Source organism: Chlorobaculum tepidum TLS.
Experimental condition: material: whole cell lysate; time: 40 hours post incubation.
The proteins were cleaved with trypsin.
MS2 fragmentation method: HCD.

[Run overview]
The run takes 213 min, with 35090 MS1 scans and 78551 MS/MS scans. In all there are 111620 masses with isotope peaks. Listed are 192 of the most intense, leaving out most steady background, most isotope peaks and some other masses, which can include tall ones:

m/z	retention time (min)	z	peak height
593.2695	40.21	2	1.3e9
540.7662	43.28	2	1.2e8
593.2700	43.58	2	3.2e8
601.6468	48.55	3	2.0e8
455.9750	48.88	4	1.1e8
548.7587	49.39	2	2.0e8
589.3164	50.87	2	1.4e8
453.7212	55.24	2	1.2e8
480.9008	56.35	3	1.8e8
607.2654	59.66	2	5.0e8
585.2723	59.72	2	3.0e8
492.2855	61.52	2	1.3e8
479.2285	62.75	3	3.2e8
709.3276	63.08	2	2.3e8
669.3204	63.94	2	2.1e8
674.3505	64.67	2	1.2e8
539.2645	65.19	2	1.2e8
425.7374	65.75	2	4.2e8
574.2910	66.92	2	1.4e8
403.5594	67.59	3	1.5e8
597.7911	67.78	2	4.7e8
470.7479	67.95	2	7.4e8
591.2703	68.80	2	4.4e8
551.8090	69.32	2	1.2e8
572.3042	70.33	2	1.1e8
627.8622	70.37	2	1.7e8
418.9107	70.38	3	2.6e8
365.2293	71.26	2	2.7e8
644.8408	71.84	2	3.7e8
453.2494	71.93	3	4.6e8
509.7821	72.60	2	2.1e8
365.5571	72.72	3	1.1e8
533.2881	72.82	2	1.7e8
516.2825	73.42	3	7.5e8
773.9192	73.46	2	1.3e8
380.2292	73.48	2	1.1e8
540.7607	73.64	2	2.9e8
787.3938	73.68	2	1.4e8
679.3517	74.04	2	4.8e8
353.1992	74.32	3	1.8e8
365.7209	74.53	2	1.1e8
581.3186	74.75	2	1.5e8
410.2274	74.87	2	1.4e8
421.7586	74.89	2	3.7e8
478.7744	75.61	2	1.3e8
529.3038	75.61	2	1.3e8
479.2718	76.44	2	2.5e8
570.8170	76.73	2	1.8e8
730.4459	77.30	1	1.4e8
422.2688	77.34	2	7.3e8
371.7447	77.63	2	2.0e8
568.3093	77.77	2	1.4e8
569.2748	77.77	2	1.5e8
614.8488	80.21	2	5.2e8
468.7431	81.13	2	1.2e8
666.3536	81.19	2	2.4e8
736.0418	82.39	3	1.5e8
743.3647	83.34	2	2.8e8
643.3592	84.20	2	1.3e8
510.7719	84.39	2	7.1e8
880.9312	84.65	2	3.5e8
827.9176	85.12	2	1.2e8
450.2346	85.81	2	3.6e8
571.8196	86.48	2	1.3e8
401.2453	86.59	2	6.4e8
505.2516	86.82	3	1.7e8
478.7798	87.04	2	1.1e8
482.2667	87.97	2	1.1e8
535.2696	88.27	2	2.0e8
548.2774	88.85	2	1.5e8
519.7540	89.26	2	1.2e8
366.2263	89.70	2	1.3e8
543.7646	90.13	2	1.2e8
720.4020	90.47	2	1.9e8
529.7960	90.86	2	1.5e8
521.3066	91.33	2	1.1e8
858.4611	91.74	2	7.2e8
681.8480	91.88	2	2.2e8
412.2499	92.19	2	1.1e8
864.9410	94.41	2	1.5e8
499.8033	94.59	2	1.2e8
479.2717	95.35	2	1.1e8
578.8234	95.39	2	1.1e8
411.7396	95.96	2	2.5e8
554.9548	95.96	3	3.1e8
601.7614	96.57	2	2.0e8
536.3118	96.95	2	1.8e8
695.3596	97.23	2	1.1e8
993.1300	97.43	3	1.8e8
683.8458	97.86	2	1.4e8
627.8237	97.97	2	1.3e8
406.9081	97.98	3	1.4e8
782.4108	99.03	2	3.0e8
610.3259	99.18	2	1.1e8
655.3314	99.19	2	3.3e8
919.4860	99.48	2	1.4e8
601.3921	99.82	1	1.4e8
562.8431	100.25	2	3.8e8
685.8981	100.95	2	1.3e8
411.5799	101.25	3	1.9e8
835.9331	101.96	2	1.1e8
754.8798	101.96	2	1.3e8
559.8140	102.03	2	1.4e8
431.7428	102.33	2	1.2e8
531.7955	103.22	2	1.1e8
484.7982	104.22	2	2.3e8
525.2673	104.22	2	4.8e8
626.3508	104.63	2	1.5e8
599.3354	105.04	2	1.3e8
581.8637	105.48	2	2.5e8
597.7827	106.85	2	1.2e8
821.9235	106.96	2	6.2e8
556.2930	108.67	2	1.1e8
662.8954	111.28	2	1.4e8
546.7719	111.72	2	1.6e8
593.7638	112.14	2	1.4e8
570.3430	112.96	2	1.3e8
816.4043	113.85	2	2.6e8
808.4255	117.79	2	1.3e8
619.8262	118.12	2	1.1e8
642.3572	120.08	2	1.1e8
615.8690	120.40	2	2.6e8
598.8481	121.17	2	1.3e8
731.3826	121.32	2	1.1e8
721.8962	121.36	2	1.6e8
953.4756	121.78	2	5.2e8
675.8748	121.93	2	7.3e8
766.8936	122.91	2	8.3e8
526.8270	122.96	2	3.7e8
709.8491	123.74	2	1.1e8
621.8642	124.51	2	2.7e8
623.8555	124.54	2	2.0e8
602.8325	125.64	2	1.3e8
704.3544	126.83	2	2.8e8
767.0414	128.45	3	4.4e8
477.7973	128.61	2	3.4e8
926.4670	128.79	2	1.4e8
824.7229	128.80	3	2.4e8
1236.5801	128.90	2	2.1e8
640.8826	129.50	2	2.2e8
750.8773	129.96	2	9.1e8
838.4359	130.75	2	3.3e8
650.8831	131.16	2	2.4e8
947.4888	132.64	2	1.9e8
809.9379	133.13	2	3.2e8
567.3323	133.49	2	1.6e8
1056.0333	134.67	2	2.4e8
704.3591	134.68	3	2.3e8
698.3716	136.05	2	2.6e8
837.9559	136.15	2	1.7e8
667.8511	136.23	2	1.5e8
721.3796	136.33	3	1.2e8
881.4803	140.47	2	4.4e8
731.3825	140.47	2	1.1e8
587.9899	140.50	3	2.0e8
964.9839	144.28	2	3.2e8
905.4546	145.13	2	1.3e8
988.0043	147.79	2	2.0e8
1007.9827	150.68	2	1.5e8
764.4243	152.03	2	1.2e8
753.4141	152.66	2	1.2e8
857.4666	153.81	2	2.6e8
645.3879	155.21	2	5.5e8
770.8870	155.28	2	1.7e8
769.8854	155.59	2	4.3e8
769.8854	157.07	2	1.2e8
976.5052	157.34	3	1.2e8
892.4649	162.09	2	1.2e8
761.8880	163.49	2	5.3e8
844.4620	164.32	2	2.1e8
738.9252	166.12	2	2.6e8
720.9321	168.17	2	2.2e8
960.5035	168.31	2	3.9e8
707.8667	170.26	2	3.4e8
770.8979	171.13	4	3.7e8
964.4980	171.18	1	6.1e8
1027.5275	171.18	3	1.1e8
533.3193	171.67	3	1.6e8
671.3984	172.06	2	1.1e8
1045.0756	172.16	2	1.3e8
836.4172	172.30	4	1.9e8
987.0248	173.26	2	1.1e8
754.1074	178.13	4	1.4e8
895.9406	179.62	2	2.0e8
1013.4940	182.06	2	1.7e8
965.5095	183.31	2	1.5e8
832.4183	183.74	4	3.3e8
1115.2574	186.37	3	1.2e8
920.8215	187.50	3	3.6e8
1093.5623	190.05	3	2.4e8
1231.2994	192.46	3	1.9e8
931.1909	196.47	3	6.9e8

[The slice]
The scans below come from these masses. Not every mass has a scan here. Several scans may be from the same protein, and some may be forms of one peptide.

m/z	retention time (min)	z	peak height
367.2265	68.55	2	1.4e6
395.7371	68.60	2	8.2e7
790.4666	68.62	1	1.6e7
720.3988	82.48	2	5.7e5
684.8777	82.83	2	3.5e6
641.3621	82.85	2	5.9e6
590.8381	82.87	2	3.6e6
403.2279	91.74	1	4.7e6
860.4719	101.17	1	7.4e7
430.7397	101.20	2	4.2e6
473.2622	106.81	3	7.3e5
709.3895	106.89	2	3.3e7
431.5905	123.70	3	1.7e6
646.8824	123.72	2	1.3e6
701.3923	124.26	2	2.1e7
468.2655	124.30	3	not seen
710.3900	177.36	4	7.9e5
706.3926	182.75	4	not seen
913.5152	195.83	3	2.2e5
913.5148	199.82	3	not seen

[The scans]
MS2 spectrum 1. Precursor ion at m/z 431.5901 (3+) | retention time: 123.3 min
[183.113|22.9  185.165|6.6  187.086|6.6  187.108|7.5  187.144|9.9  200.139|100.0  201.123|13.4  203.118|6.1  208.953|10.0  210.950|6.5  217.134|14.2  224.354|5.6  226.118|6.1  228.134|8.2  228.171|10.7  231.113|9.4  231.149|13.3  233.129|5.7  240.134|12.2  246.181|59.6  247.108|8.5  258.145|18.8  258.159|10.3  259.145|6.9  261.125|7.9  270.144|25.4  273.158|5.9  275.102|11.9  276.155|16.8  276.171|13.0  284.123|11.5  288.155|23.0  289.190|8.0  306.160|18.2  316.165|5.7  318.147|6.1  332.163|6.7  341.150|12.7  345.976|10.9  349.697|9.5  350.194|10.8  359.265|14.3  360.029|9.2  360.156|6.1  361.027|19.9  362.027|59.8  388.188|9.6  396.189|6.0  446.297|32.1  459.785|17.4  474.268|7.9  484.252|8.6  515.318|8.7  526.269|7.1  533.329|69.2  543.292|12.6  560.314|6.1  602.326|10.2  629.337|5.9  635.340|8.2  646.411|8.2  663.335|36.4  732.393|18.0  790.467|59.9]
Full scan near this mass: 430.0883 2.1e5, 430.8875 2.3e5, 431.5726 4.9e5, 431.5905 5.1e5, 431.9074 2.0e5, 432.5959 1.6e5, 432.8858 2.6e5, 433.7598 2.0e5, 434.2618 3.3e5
Candidate: NIFKGSISSIVK, 99%
From: Molybdenum-pterin-binding protein (CT1765, Q8KBM1)
Peak assignments:
[183.113|22.9[int(SI-H2O)]  185.165|6.6[?]  187.086|6.6[?]  187.108|7.5[?]  187.144|9.9[?]  200.139|100.0[a2+]  201.123|13.4[int(SI)]  203.118|6.1[?]  208.953|10.0[?]  210.950|6.5[?]  217.134|14.2[?]  224.354|5.6[?]  226.118|6.1[?]  228.134|8.2[b2+]  228.171|10.7[y2-H2O+]  231.113|9.4[?]  231.149|13.3[?]  233.129|5.7[?]  240.134|12.2[int(GSI-H2O)]  246.181|59.6[y2+]  247.108|8.5[?]  258.145|18.8[int(GSI)]  258.159|10.3[?]  259.145|6.9[?]  261.125|7.9[?]  270.144|25.4[int(SIS-H2O)]  273.158|5.9[int(KGS)]  275.102|11.9[?]  276.155|16.8[?]  276.171|13.0[int(FK)]  284.123|11.5[?]  288.155|23.0[int(SIS)]  289.190|8.0[?]  306.160|18.2[?]  316.165|5.7[?]  318.147|6.1[?]  332.163|6.7[?]  341.150|12.7[?]  345.976|10.9[?]  349.697|9.5[?]  350.194|10.8[?]  359.265|14.3[y3+]  360.029|9.2[?]  360.156|6.1[?]  361.027|19.9[?]  362.027|59.8[?]  388.188|9.6[?]  396.189|6.0[?]  446.297|32.1[y4+]  459.785|17.4[y9++]  474.268|7.9[?]  484.252|8.6[?]  515.318|8.7[y5-H2O+]  526.269|7.1[?]  533.329|69.2[y5+]  543.292|12.6[b5-NH3+]  560.314|6.1[b5+]  602.326|10.2[?]  629.337|5.9[b6-H2O+]  635.340|8.2[?]  646.411|8.2[y6+]  663.335|36.4[?]  732.393|18.0[?]  790.467|59.9[y8+]]

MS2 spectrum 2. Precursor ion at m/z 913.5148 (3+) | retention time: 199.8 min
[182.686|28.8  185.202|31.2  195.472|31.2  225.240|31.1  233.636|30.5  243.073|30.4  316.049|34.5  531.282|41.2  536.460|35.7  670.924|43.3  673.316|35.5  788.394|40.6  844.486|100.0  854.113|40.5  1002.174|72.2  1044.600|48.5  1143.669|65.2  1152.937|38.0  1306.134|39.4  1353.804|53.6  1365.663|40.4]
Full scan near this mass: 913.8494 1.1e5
Candidate: GAVNAEVTITLASGTPIVSIVTIGAVER, 60%
From: Molybdenum-pterin-binding protein (CT1765, Q8KBM1), if the peptide is right
Peak assignments:
[182.686|28.8[?]  185.202|31.2[?]  195.472|31.2[?]  225.240|31.1[?]  233.636|30.5[?]  243.073|30.4[?]  316.049|34.5[?]  531.282|41.2[y5+]  536.460|35.7[?]  670.924|43.3[?]  673.316|35.5[?]  788.394|40.6[?]  844.486|100.0[y8+]  854.113|40.5[?]  1002.174|72.2[?]  1044.600|48.5[y10+]  1143.669|65.2[y11+]  1152.937|38.0[?]  1306.134|39.4[?]  1353.804|53.6[y13+]  1365.663|40.4[?]]

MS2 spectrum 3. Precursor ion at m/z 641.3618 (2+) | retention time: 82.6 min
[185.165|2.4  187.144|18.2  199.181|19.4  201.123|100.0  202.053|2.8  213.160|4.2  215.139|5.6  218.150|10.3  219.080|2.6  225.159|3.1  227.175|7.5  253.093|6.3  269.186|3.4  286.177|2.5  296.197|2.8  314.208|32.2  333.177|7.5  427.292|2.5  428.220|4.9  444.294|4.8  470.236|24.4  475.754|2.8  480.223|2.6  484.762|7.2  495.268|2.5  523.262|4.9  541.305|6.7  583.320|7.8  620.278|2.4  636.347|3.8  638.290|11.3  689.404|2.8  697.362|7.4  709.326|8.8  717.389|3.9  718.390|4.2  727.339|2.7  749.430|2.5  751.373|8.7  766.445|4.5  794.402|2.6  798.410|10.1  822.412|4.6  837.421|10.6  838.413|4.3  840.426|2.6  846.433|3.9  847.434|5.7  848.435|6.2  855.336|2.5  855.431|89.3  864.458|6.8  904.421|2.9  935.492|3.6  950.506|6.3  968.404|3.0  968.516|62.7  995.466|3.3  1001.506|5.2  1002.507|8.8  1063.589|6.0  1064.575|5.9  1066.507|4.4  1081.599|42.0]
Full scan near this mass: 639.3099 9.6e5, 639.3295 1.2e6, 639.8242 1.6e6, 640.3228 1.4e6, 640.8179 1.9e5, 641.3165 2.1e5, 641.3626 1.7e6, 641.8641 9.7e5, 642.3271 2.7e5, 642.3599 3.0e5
Candidate: TVILGTNLHDAK, 99%
From: Molybdenum-pterin-binding protein (CT1765, Q8KBM1)
Peak assignments:
[185.165|2.4[int(VI-CO)]  187.144|18.2[?]  199.181|19.4[int(IL-CO)]  201.123|100.0[b2+]  202.053|2.8[?]  213.160|4.2[int(VI)]  215.139|5.6[?]  218.150|10.3[y2+]  219.080|2.6[?]  225.159|3.1[?]  227.175|7.5[int(IL)]  253.093|6.3[int(HD)]  269.186|3.4[?]  286.177|2.5[?]  296.197|2.8[b3-H2O+]  314.208|32.2[b3+]  333.177|7.5[y3+]  427.292|2.5[b4+]  428.220|4.9[y8++]  444.294|4.8[?]  470.236|24.4[y4+]  475.754|2.8[y9-H2O++]  480.223|2.6[int(NLHD)]  484.762|7.2[y9++]  495.268|2.5[?]  523.262|4.9[?]  541.305|6.7[y10++]  583.320|7.8[y5+]  620.278|2.4[?]  636.347|3.8[?]  638.290|11.3[?]  689.404|2.8[?]  697.362|7.4[y6+]  709.326|8.8[?]  717.389|3.9[?]  718.390|4.2[?]  727.339|2.7[?]  749.430|2.5[?]  751.373|8.7[?]  766.445|4.5[?]  794.402|2.6[?]  798.410|10.1[y7+]  822.412|4.6[?]  837.421|10.6[y8-H2O+]  838.413|4.3[y8-NH3+]  840.426|2.6[?]  846.433|3.9[?]  847.434|5.7[?]  848.435|6.2[?]  855.336|2.5[?]  855.431|89.3[y8+]  864.458|6.8[?]  904.421|2.9[?]  935.492|3.6[?]  950.506|6.3[y9-H2O+]  968.404|3.0[?]  968.516|62.7[y9+]  995.466|3.3[?]  1001.506|5.2[?]  1002.507|8.8[?]  1063.589|6.0[y10-H2O+]  1064.575|5.9[b10+]  1066.507|4.4[?]  1081.599|42.0[y10+]]

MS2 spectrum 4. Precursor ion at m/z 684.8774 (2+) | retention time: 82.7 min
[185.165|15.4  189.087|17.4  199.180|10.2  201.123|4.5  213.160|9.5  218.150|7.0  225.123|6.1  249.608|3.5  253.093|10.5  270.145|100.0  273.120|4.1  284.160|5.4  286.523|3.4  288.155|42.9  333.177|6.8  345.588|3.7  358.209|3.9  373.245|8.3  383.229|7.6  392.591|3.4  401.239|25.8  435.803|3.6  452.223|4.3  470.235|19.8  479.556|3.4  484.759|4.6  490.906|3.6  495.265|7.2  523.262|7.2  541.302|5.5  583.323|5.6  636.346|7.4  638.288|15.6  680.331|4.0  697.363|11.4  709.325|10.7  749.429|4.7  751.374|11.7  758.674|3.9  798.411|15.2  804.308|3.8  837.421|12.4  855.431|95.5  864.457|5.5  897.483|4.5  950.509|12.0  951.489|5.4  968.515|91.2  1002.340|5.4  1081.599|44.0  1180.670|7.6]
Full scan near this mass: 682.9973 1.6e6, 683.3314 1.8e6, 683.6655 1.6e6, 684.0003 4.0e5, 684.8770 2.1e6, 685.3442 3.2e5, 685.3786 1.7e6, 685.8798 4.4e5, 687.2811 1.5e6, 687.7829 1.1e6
Relative to scan 3, the neutral mass is about 87.03 Da heavier. The two peak together, so the shorter may have broken off the longer in the ion source. Shared peaks include that scan's y5+, y6+, y7+, y8+, y9+, y9++, y10+ and y10++. Moved by the same mass: that scan's b2+ to 288.155 (b3+ here), b3+ to 401.239 (b4+ here).
Candidate: STVILGTNLHDAK, 99%
From: Molybdenum-pterin-binding protein (CT1765, Q8KBM1)
Peak assignments:
[185.165|15.4[int(VI-CO)]  189.087|17.4[b2+]  199.180|10.2[?]  201.123|4.5[y2-NH3+]  213.160|9.5[int(VI)]  218.150|7.0[y2+]  225.123|6.1[?]  249.608|3.5[?]  253.093|10.5[int(HD)]  270.145|100.0[b3-H2O+]  273.120|4.1[int(GTN)]  284.160|5.4[?]  286.523|3.4[?]  288.155|42.9[b3+]  333.177|6.8[y3+]  345.588|3.7[?]  358.209|3.9[?]  373.245|8.3[a4+]  383.229|7.6[b4-H2O+]  392.591|3.4[?]  401.239|25.8[b4+]  435.803|3.6[?]  452.223|4.3[y4-H2O+]  470.235|19.8[y4+]  479.556|3.4[?]  484.759|4.6[y9++]  490.906|3.6[?]  495.265|7.2[?]  523.262|7.2[?]  541.302|5.5[y10++]  583.323|5.6[y5+]  636.346|7.4[?]  638.288|15.6[?]  680.331|4.0[y6-NH3+]  697.363|11.4[y6+]  709.325|10.7[?]  749.429|4.7[?]  751.374|11.7[?]  758.674|3.9[?]  798.411|15.2[y7+]  804.308|3.8[?]  837.421|12.4[y8-H2O+]  855.431|95.5[y8+]  864.457|5.5[?]  897.483|4.5[?]  950.509|12.0[y9-H2O+]  951.489|5.4[y9-NH3+]  968.515|91.2[y9+]  1002.340|5.4[?]  1081.599|44.0[y10+]  1180.670|7.6[y11+]]

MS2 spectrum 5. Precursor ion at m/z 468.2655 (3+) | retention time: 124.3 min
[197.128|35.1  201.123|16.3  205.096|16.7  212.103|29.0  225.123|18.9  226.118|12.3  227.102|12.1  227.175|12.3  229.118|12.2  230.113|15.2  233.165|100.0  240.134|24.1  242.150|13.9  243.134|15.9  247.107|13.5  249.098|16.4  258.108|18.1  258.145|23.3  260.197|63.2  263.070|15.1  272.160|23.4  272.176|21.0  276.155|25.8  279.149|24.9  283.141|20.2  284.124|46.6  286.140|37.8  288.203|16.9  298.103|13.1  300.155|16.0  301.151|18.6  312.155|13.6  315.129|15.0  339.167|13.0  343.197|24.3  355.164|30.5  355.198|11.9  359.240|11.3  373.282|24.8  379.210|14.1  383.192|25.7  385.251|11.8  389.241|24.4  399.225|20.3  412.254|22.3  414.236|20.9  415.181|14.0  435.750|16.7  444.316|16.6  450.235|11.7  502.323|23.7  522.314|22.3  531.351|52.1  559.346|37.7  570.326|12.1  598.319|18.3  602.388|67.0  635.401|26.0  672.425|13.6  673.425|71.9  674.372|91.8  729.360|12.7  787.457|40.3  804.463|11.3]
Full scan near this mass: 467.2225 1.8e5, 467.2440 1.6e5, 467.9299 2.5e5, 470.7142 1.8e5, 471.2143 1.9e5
Candidate: LGLQEGMAASAIIK as its M+1 isotope, 99%
From: Molybdenum-pterin-binding protein (CT1765, Q8KBM1)
Peak assignments:
[197.128|35.1[?]  201.123|16.3[?]  205.096|16.7[?]  212.103|29.0[int(AAS-H2O)]  225.123|18.9[?]  226.118|12.3[?]  227.102|12.1[?]  227.175|12.3[?]  229.118|12.2[?]  230.113|15.2[int(AAS)]  233.165|100.0[?]  240.134|24.1[?]  242.150|13.9[?]  243.134|15.9[?]  247.107|13.5[?]  249.098|16.4[?]  258.108|18.1[?]  258.145|23.3[?]  260.197|63.2[y2+]  263.070|15.1[?]  272.160|23.4[int(SAI)]  272.176|21.0[?]  276.155|25.8[?]  279.149|24.9[?]  283.141|20.2[?]  284.124|46.6[?]  286.140|37.8[?]  288.203|16.9[?]  298.103|13.1[?]  300.155|16.0[?]  301.151|18.6[int(AASA)]  312.155|13.6[?]  315.129|15.0[int(QEG)]  339.167|13.0[?]  343.197|24.3[int(ASAI)]  355.164|30.5[?]  355.198|11.9[?]  359.240|11.3[?]  373.282|24.8[y3+]  379.210|14.1[?]  383.192|25.7[?]  385.251|11.8[?]  389.241|24.4[?]  399.225|20.3[?]  412.254|22.3[b4+]  414.236|20.9[?]  415.181|14.0[?]  435.750|16.7[?]  444.316|16.6[y4+]  450.235|11.7[?]  502.323|23.7[?]  522.314|22.3[?]  531.351|52.1[y5+]  559.346|37.7[?]  570.326|12.1[a6+]  598.319|18.3[b6+]  602.388|67.0[y6+]  635.401|26.0[?]  672.425|13.6[?]  673.425|71.9[y7+]  674.372|91.8[?]  729.360|12.7[b7+]  787.457|40.3[?]  804.463|11.3[y8+]]

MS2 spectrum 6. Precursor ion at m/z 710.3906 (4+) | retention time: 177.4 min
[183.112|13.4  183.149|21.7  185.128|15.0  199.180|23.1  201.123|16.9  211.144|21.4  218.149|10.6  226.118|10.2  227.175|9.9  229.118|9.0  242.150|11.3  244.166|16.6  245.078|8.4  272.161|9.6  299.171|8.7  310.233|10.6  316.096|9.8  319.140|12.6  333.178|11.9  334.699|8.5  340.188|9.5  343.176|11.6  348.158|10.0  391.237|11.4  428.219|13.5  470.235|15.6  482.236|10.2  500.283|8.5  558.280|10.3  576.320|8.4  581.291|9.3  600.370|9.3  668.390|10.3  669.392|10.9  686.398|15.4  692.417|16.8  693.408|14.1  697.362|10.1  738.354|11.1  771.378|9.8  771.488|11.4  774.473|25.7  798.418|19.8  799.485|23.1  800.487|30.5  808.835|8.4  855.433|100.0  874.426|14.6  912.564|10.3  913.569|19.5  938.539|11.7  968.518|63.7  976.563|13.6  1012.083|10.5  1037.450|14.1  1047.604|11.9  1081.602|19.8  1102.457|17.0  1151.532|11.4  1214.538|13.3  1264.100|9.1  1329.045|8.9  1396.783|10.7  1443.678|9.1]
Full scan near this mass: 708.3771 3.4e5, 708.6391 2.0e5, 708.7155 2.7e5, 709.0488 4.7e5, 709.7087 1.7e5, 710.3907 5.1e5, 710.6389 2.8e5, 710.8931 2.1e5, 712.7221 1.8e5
Relative to scan 4, the neutral mass is about 1469.79 Da heavier. The peaks in common include scan 4's y2+, y3+, y4+, y6+, y7+, y8+, y9+ and y10+.
Candidate: LGLQEGM(ox)AASAIIKASTVILGTNLHDAK, 90%
From: Molybdenum-pterin-binding protein (CT1765, Q8KBM1)
Peak assignments:
[183.112|13.4[?]  183.149|21.7[?]  185.128|15.0[?]  199.180|23.1[?]  201.123|16.9[y2-NH3+]  211.144|21.4[?]  218.149|10.6[y2+]  226.118|10.2[?]  227.175|9.9[?]  229.118|9.0[?]  242.150|11.3[?]  244.166|16.6[?]  245.078|8.4[?]  272.161|9.6[int(SAI)]  299.171|8.7[int(GLQ)]  310.233|10.6[?]  316.096|9.8[?]  319.140|12.6[?]  333.178|11.9[y3+]  334.699|8.5[?]  340.188|9.5[?]  343.176|11.6[?]  348.158|10.0[?]  391.237|11.4[?]  428.219|13.5[y8++]  470.235|15.6[y4+]  482.236|10.2[?]  500.283|8.5[?]  558.280|10.3[?]  576.320|8.4[?]  581.291|9.3[b6-NH3+]  600.370|9.3[?]  668.390|10.3[?]  669.392|10.9[?]  686.398|15.4[?]  692.417|16.8[?]  693.408|14.1[?]  697.362|10.1[y6+]  738.354|11.1[?]  771.378|9.8[?]  771.488|11.4[?]  774.473|25.7[?]  798.418|19.8[y7+]  799.485|23.1[?]  800.487|30.5[?]  808.835|8.4[?]  855.433|100.0[y8+]  874.426|14.6[?]  912.564|10.3[?]  913.569|19.5[?]  938.539|11.7[?]  968.518|63.7[y9+]  976.563|13.6[y19++]  1012.083|10.5[y20++]  1037.450|14.1[?]  1047.604|11.9[y21++]  1081.602|19.8[y10+]  1102.457|17.0[?]  1151.532|11.4[?]  1214.538|13.3[?]  1264.100|9.1[?]  1329.045|8.9[?]  1396.783|10.7[?]  1443.678|9.1[?]]

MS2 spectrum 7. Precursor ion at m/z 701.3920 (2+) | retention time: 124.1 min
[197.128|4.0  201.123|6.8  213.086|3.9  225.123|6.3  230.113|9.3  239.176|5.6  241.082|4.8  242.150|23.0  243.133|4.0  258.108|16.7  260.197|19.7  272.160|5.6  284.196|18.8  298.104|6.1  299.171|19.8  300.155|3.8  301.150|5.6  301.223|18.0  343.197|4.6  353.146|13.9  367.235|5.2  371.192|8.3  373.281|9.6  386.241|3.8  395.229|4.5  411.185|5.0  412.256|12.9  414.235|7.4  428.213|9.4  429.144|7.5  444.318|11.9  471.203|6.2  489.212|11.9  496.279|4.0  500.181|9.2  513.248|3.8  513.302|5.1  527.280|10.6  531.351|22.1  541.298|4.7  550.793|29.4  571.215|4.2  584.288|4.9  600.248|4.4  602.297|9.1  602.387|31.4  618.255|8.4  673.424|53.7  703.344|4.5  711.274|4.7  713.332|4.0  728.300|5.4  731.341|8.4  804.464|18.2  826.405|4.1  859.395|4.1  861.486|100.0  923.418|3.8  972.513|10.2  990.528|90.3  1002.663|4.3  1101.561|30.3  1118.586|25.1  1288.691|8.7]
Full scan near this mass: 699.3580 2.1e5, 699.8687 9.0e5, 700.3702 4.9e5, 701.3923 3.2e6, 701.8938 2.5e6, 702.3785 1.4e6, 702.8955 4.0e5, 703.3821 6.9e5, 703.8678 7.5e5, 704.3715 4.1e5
Candidate: LGLQEGMAASAIIK, 99%
From: Molybdenum-pterin-binding protein (CT1765, Q8KBM1)
Peak assignments:
[197.128|4.0[?]  201.123|6.8[?]  213.086|3.9[?]  225.123|6.3[?]  230.113|9.3[int(AAS)]  239.176|5.6[?]  241.082|4.8[?]  242.150|23.0[int(LQ)]  243.133|4.0[?]  258.108|16.7[int(QE)]  260.197|19.7[y2+]  272.160|5.6[int(SAI)]  284.196|18.8[b3+]  298.104|6.1[?]  299.171|19.8[int(GLQ)]  300.155|3.8[?]  301.150|5.6[int(AASA)]  301.223|18.0[?]  343.197|4.6[int(ASAI)]  353.146|13.9[?]  367.235|5.2[?]  371.192|8.3[int(LQE)]  373.281|9.6[y3+]  386.241|3.8[?]  395.229|4.5[b4-NH3+]  411.185|5.0[?]  412.256|12.9[b4+]  414.235|7.4[?]  428.213|9.4[int(GLQE)]  429.144|7.5[?]  444.318|11.9[y4+]  471.203|6.2[?]  489.212|11.9[?]  496.279|4.0[?]  500.181|9.2[?]  513.248|3.8[?]  513.302|5.1[a5+]  527.280|10.6[?]  531.351|22.1[y5+]  541.298|4.7[b5+]  550.793|29.4[y11-H2O++]  571.215|4.2[?]  584.288|4.9[?]  600.248|4.4[?]  602.297|9.1[?]  602.387|31.4[y6+]  618.255|8.4[?]  673.424|53.7[y7+]  703.344|4.5[?]  711.274|4.7[?]  713.332|4.0[?]  728.300|5.4[?]  731.341|8.4[?]  804.464|18.2[y8+]  826.405|4.1[?]  859.395|4.1[?]  861.486|100.0[y9+]  923.418|3.8[?]  972.513|10.2[y10-H2O+]  990.528|90.3[y10+]  1002.663|4.3[?]  1101.561|30.3[y11-NH3+]  1118.586|25.1[y11+]  1288.691|8.7[y13+]]

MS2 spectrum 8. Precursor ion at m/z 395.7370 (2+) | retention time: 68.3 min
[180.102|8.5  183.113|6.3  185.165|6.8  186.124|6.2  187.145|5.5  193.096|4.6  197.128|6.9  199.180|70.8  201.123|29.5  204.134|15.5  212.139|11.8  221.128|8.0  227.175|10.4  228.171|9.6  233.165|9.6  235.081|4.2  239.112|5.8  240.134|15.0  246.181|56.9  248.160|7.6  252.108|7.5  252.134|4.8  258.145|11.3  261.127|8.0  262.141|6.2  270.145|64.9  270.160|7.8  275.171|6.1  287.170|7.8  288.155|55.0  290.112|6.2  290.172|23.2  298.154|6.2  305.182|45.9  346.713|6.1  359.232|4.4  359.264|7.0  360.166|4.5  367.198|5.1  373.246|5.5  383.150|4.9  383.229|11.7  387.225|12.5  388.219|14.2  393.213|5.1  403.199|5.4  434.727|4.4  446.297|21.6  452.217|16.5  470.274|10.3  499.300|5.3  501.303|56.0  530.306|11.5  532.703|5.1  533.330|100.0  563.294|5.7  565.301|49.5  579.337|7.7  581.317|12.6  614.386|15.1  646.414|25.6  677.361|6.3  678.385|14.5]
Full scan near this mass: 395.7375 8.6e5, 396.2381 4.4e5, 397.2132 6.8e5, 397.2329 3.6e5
Compared with scan 1, this peptide measures about 502.29 Da lighter. Shared peaks include that scan's y2+, y3+, y4+, y5+ and y6+.
Candidate: GSISSIVK, 99%
From: Molybdenum-pterin-binding protein (CT1765, Q8KBM1)
Peak assignments:
[180.102|8.5[?]  183.113|6.3[?]  185.165|6.8[?]  186.124|6.2[?]  187.145|5.5[?]  193.096|4.6[?]  197.128|6.9[?]  199.180|70.8[?]  201.123|29.5[?]  204.134|15.5[?]  212.139|11.8[?]  221.128|8.0[?]  227.175|10.4[?]  228.171|9.6[y2-H2O+]  233.165|9.6[?]  235.081|4.2[?]  239.112|5.8[?]  240.134|15.0[b3-H2O+]  246.181|56.9[y2+]  248.160|7.6[?]  252.108|7.5[?]  252.134|4.8[?]  258.145|11.3[b3+]  261.127|8.0[?]  262.141|6.2[?]  270.145|64.9[int(SIS-H2O)]  270.160|7.8[?]  275.171|6.1[?]  287.170|7.8[?]  288.155|55.0[int(SIS)]  290.112|6.2[?]  290.172|23.2[?]  298.154|6.2[?]  305.182|45.9[?]  346.713|6.1[?]  359.232|4.4[?]  359.264|7.0[y3+]  360.166|4.5[?]  367.198|5.1[?]  373.246|5.5[?]  383.150|4.9[?]  383.229|11.7[?]  387.225|12.5[parent-NH3++]  388.219|14.2[?]  393.213|5.1[?]  403.199|5.4[?]  434.727|4.4[?]  446.297|21.6[y4+]  452.217|16.5[?]  470.274|10.3[?]  499.300|5.3[?]  501.303|56.0[?]  530.306|11.5[?]  532.703|5.1[?]  533.330|100.0[y5+]  563.294|5.7[?]  565.301|49.5[?]  579.337|7.7[?]  581.317|12.6[?]  614.386|15.1[?]  646.414|25.6[y6+]  677.361|6.3[?]  678.385|14.5[?]]
Apparently also in the isolation window: LILM(ox)TGK, 2+, precursor 396.24. Ions: 204.134 y2+; 227.175 b2+; 305.182 y3+; 452.217 y4+; 565.301 y5+; 678.385 y6+

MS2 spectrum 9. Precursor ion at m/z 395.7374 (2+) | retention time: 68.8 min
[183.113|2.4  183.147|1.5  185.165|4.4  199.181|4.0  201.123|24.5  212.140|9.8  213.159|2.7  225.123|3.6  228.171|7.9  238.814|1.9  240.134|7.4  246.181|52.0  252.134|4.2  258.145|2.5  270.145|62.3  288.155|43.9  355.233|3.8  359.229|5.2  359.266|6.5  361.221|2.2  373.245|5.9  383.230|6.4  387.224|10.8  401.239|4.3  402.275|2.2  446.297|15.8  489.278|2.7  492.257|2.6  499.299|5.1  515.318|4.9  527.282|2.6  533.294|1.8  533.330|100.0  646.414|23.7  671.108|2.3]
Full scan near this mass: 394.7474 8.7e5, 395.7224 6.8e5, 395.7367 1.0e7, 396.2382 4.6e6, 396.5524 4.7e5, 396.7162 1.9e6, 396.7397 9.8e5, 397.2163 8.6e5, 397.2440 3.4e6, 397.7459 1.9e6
The same precursor as scan 8. The peaks in common include scan 8's b3+, y2+, y3+, y4+, y5+ and y6+.
Candidate: GSISSIVK, 99%
From: Molybdenum-pterin-binding protein (CT1765, Q8KBM1)
Peak assignments:
[183.113|2.4[int(SI-H2O)]  183.147|1.5[?]  185.165|4.4[int(IV-CO)]  199.181|4.0[?]  201.123|24.5[int(SI)]  212.140|9.8[?]  213.159|2.7[int(IV)]  225.123|3.6[?]  228.171|7.9[y2-H2O+]  238.814|1.9[?]  240.134|7.4[b3-H2O+]  246.181|52.0[y2+]  252.134|4.2[?]  258.145|2.5[b3+]  270.145|62.3[int(SIS-H2O)]  288.155|43.9[int(SIS)]  355.233|3.8[?]  359.229|5.2[?]  359.266|6.5[y3+]  361.221|2.2[?]  373.245|5.9[?]  383.230|6.4[?]  387.224|10.8[parent-NH3++]  401.239|4.3[int(ISSI)]  402.275|2.2[?]  446.297|15.8[y4+]  489.278|2.7[?]  492.257|2.6[?]  499.299|5.1[?]  515.318|4.9[y5-H2O+]  527.282|2.6[b6-H2O+]  533.294|1.8[?]  533.330|100.0[y5+]  646.414|23.7[y6+]  671.108|2.3[?]]

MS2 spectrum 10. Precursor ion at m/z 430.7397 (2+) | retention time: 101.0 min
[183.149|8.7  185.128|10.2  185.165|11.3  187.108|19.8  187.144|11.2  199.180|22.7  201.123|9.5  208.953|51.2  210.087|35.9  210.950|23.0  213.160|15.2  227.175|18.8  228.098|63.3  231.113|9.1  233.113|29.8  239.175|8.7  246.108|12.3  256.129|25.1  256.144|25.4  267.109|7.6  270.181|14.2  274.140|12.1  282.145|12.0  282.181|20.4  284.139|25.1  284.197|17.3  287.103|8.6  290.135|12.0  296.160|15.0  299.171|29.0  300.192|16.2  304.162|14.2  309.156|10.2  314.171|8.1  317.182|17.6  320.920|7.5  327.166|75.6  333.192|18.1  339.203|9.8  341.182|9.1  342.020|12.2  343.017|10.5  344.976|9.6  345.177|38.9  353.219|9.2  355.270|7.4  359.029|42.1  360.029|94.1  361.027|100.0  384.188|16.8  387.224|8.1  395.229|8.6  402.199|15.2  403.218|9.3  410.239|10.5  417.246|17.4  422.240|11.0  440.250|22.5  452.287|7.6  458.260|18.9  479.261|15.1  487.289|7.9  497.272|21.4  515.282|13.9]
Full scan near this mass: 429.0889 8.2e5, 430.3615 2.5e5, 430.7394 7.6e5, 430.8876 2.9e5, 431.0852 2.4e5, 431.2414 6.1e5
Candidate: ASSVIIGVD, 99%
From: Molybdenum-pterin-binding protein (CT1765, Q8KBM1)
Peak assignments:
[183.149|8.7[?]  185.128|10.2[?]  185.165|11.3[?]  187.108|19.8[?]  187.144|11.2[?]  199.180|22.7[?]  201.123|9.5[?]  208.953|51.2[?]  210.087|35.9[?]  210.950|23.0[?]  213.160|15.2[?]  227.175|18.8[?]  228.098|63.3[b3-H2O+]  231.113|9.1[?]  233.113|29.8[y2+]  239.175|8.7[?]  246.108|12.3[b3+]  256.129|25.1[int(SSV-H2O)]  256.144|25.4[?]  267.109|7.6[?]  270.181|14.2[int(IGV)]  274.140|12.1[int(SSV)]  282.145|12.0[?]  282.181|20.4[int(SVI-H2O)]  284.139|25.1[?]  284.197|17.3[int(IIG)]  287.103|8.6[?]  290.135|12.0[y3+]  296.160|15.0[?]  299.171|29.0[?]  300.192|16.2[int(SVI)]  304.162|14.2[?]  309.156|10.2[?]  314.171|8.1[?]  317.182|17.6[a4+]  320.920|7.5[?]  327.166|75.6[b4-H2O+]  333.192|18.1[?]  339.203|9.8[?]  341.182|9.1[?]  342.020|12.2[?]  343.017|10.5[?]  344.976|9.6[?]  345.177|38.9[b4+]  353.219|9.2[?]  355.270|7.4[?]  359.029|42.1[?]  360.029|94.1[?]  361.027|100.0[?]  384.188|16.8[?]  387.224|8.1[int(SSVI)]  395.229|8.6[?]  402.199|15.2[?]  403.218|9.3[y4+]  410.239|10.5[?]  417.246|17.4[?]  422.240|11.0[?]  440.250|22.5[b5-H2O+]  452.287|7.6[?]  458.260|18.9[b5+]  479.261|15.1[?]  487.289|7.9[?]  497.272|21.4[?]  515.282|13.9[?]]

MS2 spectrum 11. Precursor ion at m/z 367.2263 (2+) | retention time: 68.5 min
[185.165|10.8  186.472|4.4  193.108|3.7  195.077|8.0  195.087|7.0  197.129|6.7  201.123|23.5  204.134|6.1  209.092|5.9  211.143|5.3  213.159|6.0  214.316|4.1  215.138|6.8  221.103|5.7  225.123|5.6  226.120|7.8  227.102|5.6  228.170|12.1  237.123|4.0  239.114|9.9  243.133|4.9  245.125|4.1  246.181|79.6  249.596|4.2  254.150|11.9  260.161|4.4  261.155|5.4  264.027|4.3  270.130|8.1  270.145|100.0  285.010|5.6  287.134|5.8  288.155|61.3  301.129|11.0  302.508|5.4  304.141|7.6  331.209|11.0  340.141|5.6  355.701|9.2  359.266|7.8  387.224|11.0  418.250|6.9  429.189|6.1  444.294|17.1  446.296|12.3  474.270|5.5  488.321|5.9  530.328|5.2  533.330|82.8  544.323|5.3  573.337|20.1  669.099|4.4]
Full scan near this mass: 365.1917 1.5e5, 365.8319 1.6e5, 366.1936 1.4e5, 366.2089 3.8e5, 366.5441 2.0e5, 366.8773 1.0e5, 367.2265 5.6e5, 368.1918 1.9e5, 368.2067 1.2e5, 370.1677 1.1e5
Relative to scan 8, this peptide measures about 57.02 Da lighter. Recurring here: that scan's y2+, y3+, y4+ and y5+. Shifted by that mass: that scan's b3+ to 201.123 (b2+ here).
Candidate: SISSIVK, 80%
From: Molybdenum-pterin-binding protein (CT1765, Q8KBM1), if the peptide is right
Peak assignments:
[185.165|10.8[int(IV-CO)]  186.472|4.4[?]  193.108|3.7[?]  195.077|8.0[?]  195.087|7.0[?]  197.129|6.7[?]  201.123|23.5[b2+]  204.134|6.1[?]  209.092|5.9[?]  211.143|5.3[?]  213.159|6.0[int(IV)]  214.316|4.1[?]  215.138|6.8[y4-NH3++]  221.103|5.7[?]  225.123|5.6[?]  226.120|7.8[?]  227.102|5.6[?]  228.170|12.1[y2-H2O+]  237.123|4.0[?]  239.114|9.9[?]  243.133|4.9[?]  245.125|4.1[?]  246.181|79.6[y2+]  249.596|4.2[?]  254.150|11.9[?]  260.161|4.4[a3+]  261.155|5.4[?]  264.027|4.3[?]  270.130|8.1[?]  270.145|100.0[b3-H2O+]  285.010|5.6[?]  287.134|5.8[?]  288.155|61.3[b3+]  301.129|11.0[?]  302.508|5.4[?]  304.141|7.6[?]  331.209|11.0[?]  340.141|5.6[?]  355.701|9.2[?]  359.266|7.8[y3+]  387.224|11.0[int(SSIV)]  418.250|6.9[?]  429.189|6.1[?]  444.294|17.1[?]  446.296|12.3[y4+]  474.270|5.5[?]  488.321|5.9[?]  530.328|5.2[?]  533.330|82.8[y5+]  544.323|5.3[?]  573.337|20.1[?]  669.099|4.4[?]]

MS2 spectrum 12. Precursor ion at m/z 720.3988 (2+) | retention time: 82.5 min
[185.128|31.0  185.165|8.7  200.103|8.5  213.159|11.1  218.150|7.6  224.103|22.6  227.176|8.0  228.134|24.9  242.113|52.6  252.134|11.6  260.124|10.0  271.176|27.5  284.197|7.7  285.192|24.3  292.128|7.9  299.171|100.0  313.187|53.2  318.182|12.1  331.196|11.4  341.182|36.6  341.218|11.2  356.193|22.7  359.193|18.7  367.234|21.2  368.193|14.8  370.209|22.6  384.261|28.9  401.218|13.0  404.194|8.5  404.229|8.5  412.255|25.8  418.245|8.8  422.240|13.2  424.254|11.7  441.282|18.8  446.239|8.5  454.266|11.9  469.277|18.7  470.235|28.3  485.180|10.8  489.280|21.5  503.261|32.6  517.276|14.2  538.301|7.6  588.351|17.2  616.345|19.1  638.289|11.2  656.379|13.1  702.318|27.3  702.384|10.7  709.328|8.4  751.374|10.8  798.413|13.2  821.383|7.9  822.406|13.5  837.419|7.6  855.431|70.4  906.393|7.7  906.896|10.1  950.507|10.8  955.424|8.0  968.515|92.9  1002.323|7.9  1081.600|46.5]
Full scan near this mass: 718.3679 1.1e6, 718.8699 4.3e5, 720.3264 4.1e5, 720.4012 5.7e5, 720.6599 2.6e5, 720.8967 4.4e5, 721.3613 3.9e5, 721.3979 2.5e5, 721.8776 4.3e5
Relative to scan 4, the neutral mass is about 71.04 Da heavier. The peaks in common include scan 4's y2+, y4+, y7+, y8+, y9+ and y10+. Shifted by that mass: scan 4's b2+ to 260.124 (b3+ here), b3+ to 359.193 (b4+ here).
Candidate: ASTVILGTNLHDAK, 99%
From: Molybdenum-pterin-binding protein (CT1765, Q8KBM1)
Peak assignments:
[185.128|31.0[?]  185.165|8.7[?]  200.103|8.5[?]  213.159|11.1[?]  218.150|7.6[y2+]  224.103|22.6[?]  227.176|8.0[?]  228.134|24.9[?]  242.113|52.6[b3-H2O+]  252.134|11.6[?]  260.124|10.0[b3+]  271.176|27.5[?]  284.197|7.7[int(ILG)]  285.192|24.3[?]  292.128|7.9[?]  299.171|100.0[?]  313.187|53.2[?]  318.182|12.1[?]  331.196|11.4[a4+]  341.182|36.6[b4-H2O+]  341.218|11.2[?]  356.193|22.7[?]  359.193|18.7[b4+]  367.234|21.2[?]  368.193|14.8[?]  370.209|22.6[?]  384.261|28.9[?]  401.218|13.0[?]  404.194|8.5[?]  404.229|8.5[?]  412.255|25.8[?]  418.245|8.8[?]  422.240|13.2[?]  424.254|11.7[?]  441.282|18.8[?]  446.239|8.5[?]  454.266|11.9[b5-H2O+]  469.277|18.7[?]  470.235|28.3[y4+]  485.180|10.8[?]  489.280|21.5[?]  503.261|32.6[?]  517.276|14.2[?]  538.301|7.6[?]  588.351|17.2[?]  616.345|19.1[?]  638.289|11.2[?]  656.379|13.1[?]  702.318|27.3[?]  702.384|10.7[?]  709.328|8.4[?]  751.374|10.8[?]  798.413|13.2[y7+]  821.383|7.9[?]  822.406|13.5[?]  837.419|7.6[y8-H2O+]  855.431|70.4[y8+]  906.393|7.7[?]  906.896|10.1[?]  950.507|10.8[y9-H2O+]  955.424|8.0[?]  968.515|92.9[y9+]  1002.323|7.9[?]  1081.600|46.5[y10+]]

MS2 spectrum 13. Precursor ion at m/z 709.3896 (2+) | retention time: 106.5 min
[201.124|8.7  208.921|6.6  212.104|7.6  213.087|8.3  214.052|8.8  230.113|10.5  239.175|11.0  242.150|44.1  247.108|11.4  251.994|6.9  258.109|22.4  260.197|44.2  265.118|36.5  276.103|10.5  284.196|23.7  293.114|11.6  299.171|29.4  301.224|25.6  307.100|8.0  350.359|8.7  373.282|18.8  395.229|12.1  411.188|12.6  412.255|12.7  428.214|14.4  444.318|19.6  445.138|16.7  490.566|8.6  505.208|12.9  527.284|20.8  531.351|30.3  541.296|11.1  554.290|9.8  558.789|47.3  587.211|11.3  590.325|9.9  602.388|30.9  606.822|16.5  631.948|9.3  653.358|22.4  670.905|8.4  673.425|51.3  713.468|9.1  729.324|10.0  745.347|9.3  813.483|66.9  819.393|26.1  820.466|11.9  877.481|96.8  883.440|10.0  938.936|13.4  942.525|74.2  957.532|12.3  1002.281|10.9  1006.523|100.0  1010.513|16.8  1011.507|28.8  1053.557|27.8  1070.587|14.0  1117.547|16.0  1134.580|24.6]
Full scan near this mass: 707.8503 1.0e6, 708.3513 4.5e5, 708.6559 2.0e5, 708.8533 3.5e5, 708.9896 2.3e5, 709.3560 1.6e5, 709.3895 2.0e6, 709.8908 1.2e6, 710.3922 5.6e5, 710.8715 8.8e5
Compared with scan 7, this peptide measures about 16.00 Da heavier. Shared peaks include that scan's b4+, b5+, y2+, y3+, y4+, y5+, y6+ and y7+. Moved by the same mass: that scan's y8+ to 820.466, y9+ to 877.481, y10+ to 1006.523, y11+ to 1134.580.
Candidate: LGLQEGM(ox)AASAIIK, 99%
From: Molybdenum-pterin-binding protein (CT1765, Q8KBM1)
Peak assignments:
[201.124|8.7[?]  208.921|6.6[?]  212.104|7.6[int(AAS-H2O)]  213.087|8.3[?]  214.052|8.8[?]  230.113|10.5[int(AAS)]  239.175|11.0[?]  242.150|44.1[int(LQ)]  247.108|11.4[?]  251.994|6.9[?]  258.109|22.4[int(QE)]  260.197|44.2[y2+]  265.118|36.5[?]  276.103|10.5[int(GM(ox)A)]  284.196|23.7[b3+]  293.114|11.6[?]  299.171|29.4[int(GLQ)]  301.224|25.6[?]  307.100|8.0[?]  350.359|8.7[?]  373.282|18.8[y3+]  395.229|12.1[b4-NH3+]  411.188|12.6[?]  412.255|12.7[b4+]  428.214|14.4[int(GLQE)]  444.318|19.6[y4+]  445.138|16.7[?]  490.566|8.6[?]  505.208|12.9[?]  527.284|20.8[?]  531.351|30.3[y5+]  541.296|11.1[b5+]  554.290|9.8[?]  558.789|47.3[y11-H2O++]  587.211|11.3[?]  590.325|9.9[?]  602.388|30.9[y6+]  606.822|16.5[?]  631.948|9.3[?]  653.358|22.4[?]  670.905|8.4[?]  673.425|51.3[y7+]  713.468|9.1[?]  729.324|10.0[?]  745.347|9.3[b7+]  813.483|66.9[y9-CH4SO+]  819.393|26.1[?]  820.466|11.9[y8+]  877.481|96.8[y9+]  883.440|10.0[?]  938.936|13.4[?]  942.525|74.2[y10-CH4SO+]  957.532|12.3[?]  1002.281|10.9[?]  1006.523|100.0[y10+]  1010.513|16.8[?]  1011.507|28.8[?]  1053.557|27.8[?]  1070.587|14.0[y11-CH4SO+]  1117.547|16.0[y11-NH3+]  1134.580|24.6[y11+]]

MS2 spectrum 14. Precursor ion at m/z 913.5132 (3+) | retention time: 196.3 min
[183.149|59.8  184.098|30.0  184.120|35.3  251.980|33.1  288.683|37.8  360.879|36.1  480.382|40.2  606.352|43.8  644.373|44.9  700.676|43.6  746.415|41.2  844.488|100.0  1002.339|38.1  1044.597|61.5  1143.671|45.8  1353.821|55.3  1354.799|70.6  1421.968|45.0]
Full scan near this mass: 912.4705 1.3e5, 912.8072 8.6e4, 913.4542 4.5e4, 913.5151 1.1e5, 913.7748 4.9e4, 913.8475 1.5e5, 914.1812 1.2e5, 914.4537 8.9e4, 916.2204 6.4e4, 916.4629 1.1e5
Candidate: GAVNAEVTITLASGTPIVSIVTIGAVER, 60%
From: Molybdenum-pterin-binding protein (CT1765, Q8KBM1), if the peptide is right
Peak assignments:
[183.149|59.8[?]  184.098|30.0[?]  184.120|35.3[?]  251.980|33.1[?]  288.683|37.8[?]  360.879|36.1[?]  480.382|40.2[?]  606.352|43.8[?]  644.373|44.9[y6+]  700.676|43.6[?]  746.415|41.2[?]  844.488|100.0[y8+]  1002.339|38.1[?]  1044.597|61.5[y10+]  1143.671|45.8[y11+]  1353.821|55.3[y13+]  1354.799|70.6[?]  1421.968|45.0[?]]

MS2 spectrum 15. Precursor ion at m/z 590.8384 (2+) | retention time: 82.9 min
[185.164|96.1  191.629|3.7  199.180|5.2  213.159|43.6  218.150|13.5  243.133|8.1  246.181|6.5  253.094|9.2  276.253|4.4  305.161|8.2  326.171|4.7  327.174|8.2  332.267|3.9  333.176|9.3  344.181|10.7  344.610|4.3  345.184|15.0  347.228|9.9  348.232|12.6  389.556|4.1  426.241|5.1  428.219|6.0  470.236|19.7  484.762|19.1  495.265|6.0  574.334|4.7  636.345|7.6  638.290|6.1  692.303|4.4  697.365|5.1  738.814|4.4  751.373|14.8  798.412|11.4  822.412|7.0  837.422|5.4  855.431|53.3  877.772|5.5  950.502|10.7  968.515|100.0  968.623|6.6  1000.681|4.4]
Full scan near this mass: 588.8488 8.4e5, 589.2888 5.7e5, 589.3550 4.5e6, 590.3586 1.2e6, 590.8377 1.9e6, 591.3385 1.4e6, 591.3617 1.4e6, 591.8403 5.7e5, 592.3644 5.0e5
Against scan 3, this peptide measures about 101.05 Da lighter. The two peak together, so the shorter may have broken off the longer in the ion source. The peaks in common include scan 3's y3+, y4+, y6+, y7+, y8+, y8++, y9+ and y9++. Shifted by that mass: that scan's b3+ to 213.159 (b2+ here).
Candidate: VILGTNLHDAK, 99%
From: Molybdenum-pterin-binding protein (CT1765, Q8KBM1)
Peak assignments:
[185.164|96.1[a2+]  191.629|3.7[?]  199.180|5.2[?]  213.159|43.6[b2+]  218.150|13.5[y2+]  243.133|8.1[?]  246.181|6.5[?]  253.094|9.2[int(HD)]  276.253|4.4[?]  305.161|8.2[?]  326.171|4.7[?]  327.174|8.2[?]  332.267|3.9[?]  333.176|9.3[y3+]  344.181|10.7[?]  344.610|4.3[?]  345.184|15.0[?]  347.228|9.9[?]  348.232|12.6[?]  389.556|4.1[?]  426.241|5.1[?]  428.219|6.0[y8++]  470.236|19.7[y4+]  484.762|19.1[y9++]  495.265|6.0[?]  574.334|4.7[?]  636.345|7.6[?]  638.290|6.1[?]  692.303|4.4[?]  697.365|5.1[y6+]  738.814|4.4[?]  751.373|14.8[?]  798.412|11.4[y7+]  822.412|7.0[?]  837.422|5.4[y8-H2O+]  855.431|53.3[y8+]  877.772|5.5[?]  950.502|10.7[y9-H2O+]  968.515|100.0[y9+]  968.623|6.6[?]  1000.681|4.4[?]]

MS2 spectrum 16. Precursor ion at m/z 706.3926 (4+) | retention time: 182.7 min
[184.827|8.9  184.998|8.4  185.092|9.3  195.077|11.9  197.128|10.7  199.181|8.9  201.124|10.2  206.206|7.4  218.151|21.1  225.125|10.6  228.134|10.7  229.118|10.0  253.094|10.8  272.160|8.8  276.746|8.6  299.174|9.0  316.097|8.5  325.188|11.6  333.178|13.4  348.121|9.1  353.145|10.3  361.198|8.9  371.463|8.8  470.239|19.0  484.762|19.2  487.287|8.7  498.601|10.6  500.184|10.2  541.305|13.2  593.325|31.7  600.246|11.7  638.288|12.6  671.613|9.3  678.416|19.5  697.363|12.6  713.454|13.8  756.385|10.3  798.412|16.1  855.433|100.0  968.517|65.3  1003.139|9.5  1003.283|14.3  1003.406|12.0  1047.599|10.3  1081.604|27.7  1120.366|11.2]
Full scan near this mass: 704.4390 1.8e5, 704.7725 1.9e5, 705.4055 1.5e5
Compared with scan 6, this peptide measures about 15.99 Da lighter. Shared peaks include that scan's y3+, y4+, y6+, y7+, y8+, y9+, y10+ and y21++.
Candidate: LGLQEGMAASAIIKASTVILGTNLHDAK, 90%
From: Molybdenum-pterin-binding protein (CT1765, Q8KBM1)
Peak assignments:
[184.827|8.9[?]  184.998|8.4[?]  185.092|9.3[?]  195.077|11.9[?]  197.128|10.7[?]  199.181|8.9[?]  201.124|10.2[y2-NH3+]  206.206|7.4[?]  218.151|21.1[y2+]  225.125|10.6[?]  228.134|10.7[int(NL)]  229.118|10.0[?]  253.094|10.8[int(HD)]  272.160|8.8[int(SAI)]  276.746|8.6[?]  299.174|9.0[int(GLQ)]  316.097|8.5[?]  325.188|11.6[?]  333.178|13.4[y3+]  348.121|9.1[?]  353.145|10.3[?]  361.198|8.9[?]  371.463|8.8[?]  470.239|19.0[y4+]  484.762|19.2[y9++]  487.287|8.7[?]  498.601|10.6[?]  500.184|10.2[?]  541.305|13.2[b5+]  593.325|31.7[?]  600.246|11.7[?]  638.288|12.6[?]  671.613|9.3[?]  678.416|19.5[?]  697.363|12.6[y6+]  713.454|13.8[?]  756.385|10.3[?]  798.412|16.1[y7+]  855.433|100.0[y8+]  968.517|65.3[y9+]  1003.139|9.5[?]  1003.283|14.3[?]  1003.406|12.0[?]  1047.599|10.3[y21++]  1081.604|27.7[y10+]  1120.366|11.2[?]]

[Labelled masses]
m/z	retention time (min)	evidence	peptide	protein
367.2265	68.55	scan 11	SISSIVK (uncertain)	Molybdenum-pterin-binding protein (Q8KBM1), if the peptide is right
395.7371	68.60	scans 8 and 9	GSISSIVK	Molybdenum-pterin-binding protein (Q8KBM1)
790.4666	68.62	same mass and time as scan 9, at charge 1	GSISSIVK	Molybdenum-pterin-binding protein (Q8KBM1)
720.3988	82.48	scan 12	ASTVILGTNLHDAK	Molybdenum-pterin-binding protein (Q8KBM1)
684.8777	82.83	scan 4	STVILGTNLHDAK	Molybdenum-pterin-binding protein (Q8KBM1)
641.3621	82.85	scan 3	TVILGTNLHDAK	Molybdenum-pterin-binding protein (Q8KBM1)
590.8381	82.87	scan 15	VILGTNLHDAK	Molybdenum-pterin-binding protein (Q8KBM1)
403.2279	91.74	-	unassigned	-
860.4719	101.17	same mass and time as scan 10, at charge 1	ASSVIIGVD	Molybdenum-pterin-binding protein (Q8KBM1)
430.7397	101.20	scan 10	ASSVIIGVD	Molybdenum-pterin-binding protein (Q8KBM1)
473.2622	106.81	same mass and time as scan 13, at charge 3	LGLQEGM(ox)AASAIIK	Molybdenum-pterin-binding protein (Q8KBM1)
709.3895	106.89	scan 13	LGLQEGM(ox)AASAIIK	Molybdenum-pterin-binding protein (Q8KBM1)
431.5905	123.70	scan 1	NIFKGSISSIVK	Molybdenum-pterin-binding protein (Q8KBM1)
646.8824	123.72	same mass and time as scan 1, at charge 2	NIFKGSISSIVK	Molybdenum-pterin-binding protein (Q8KBM1)
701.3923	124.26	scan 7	LGLQEGMAASAIIK	Molybdenum-pterin-binding protein (Q8KBM1)
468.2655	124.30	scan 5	LGLQEGMAASAIIK as its M+1 isotope	Molybdenum-pterin-binding protein (Q8KBM1)
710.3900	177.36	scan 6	LGLQEGM(ox)AASAIIKASTVILGTNLHDAK	Molybdenum-pterin-binding protein (Q8KBM1)
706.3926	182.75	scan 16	LGLQEGMAASAIIKASTVILGTNLHDAK	Molybdenum-pterin-binding protein (Q8KBM1)
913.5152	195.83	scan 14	GAVNAEVTITLASGTPIVSIVTIGAVER (uncertain)	Molybdenum-pterin-binding protein (Q8KBM1), if the peptide is right
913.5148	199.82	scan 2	GAVNAEVTITLASGTPIVSIVTIGAVER (uncertain)	Molybdenum-pterin-binding protein (Q8KBM1), if the peptide is right

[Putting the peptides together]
- Scans 1, 3, 4, 5, 6, 7, 8, 9, 10, 12, 13, 15 and 16: 9 peptides of Molybdenum-pterin-binding protein (CT1765, Q8KBM1). These scans cover residues 7-18, 47-74 and 133-141 of its 141 residues. Scans 2, 11 and 14 may belong here too.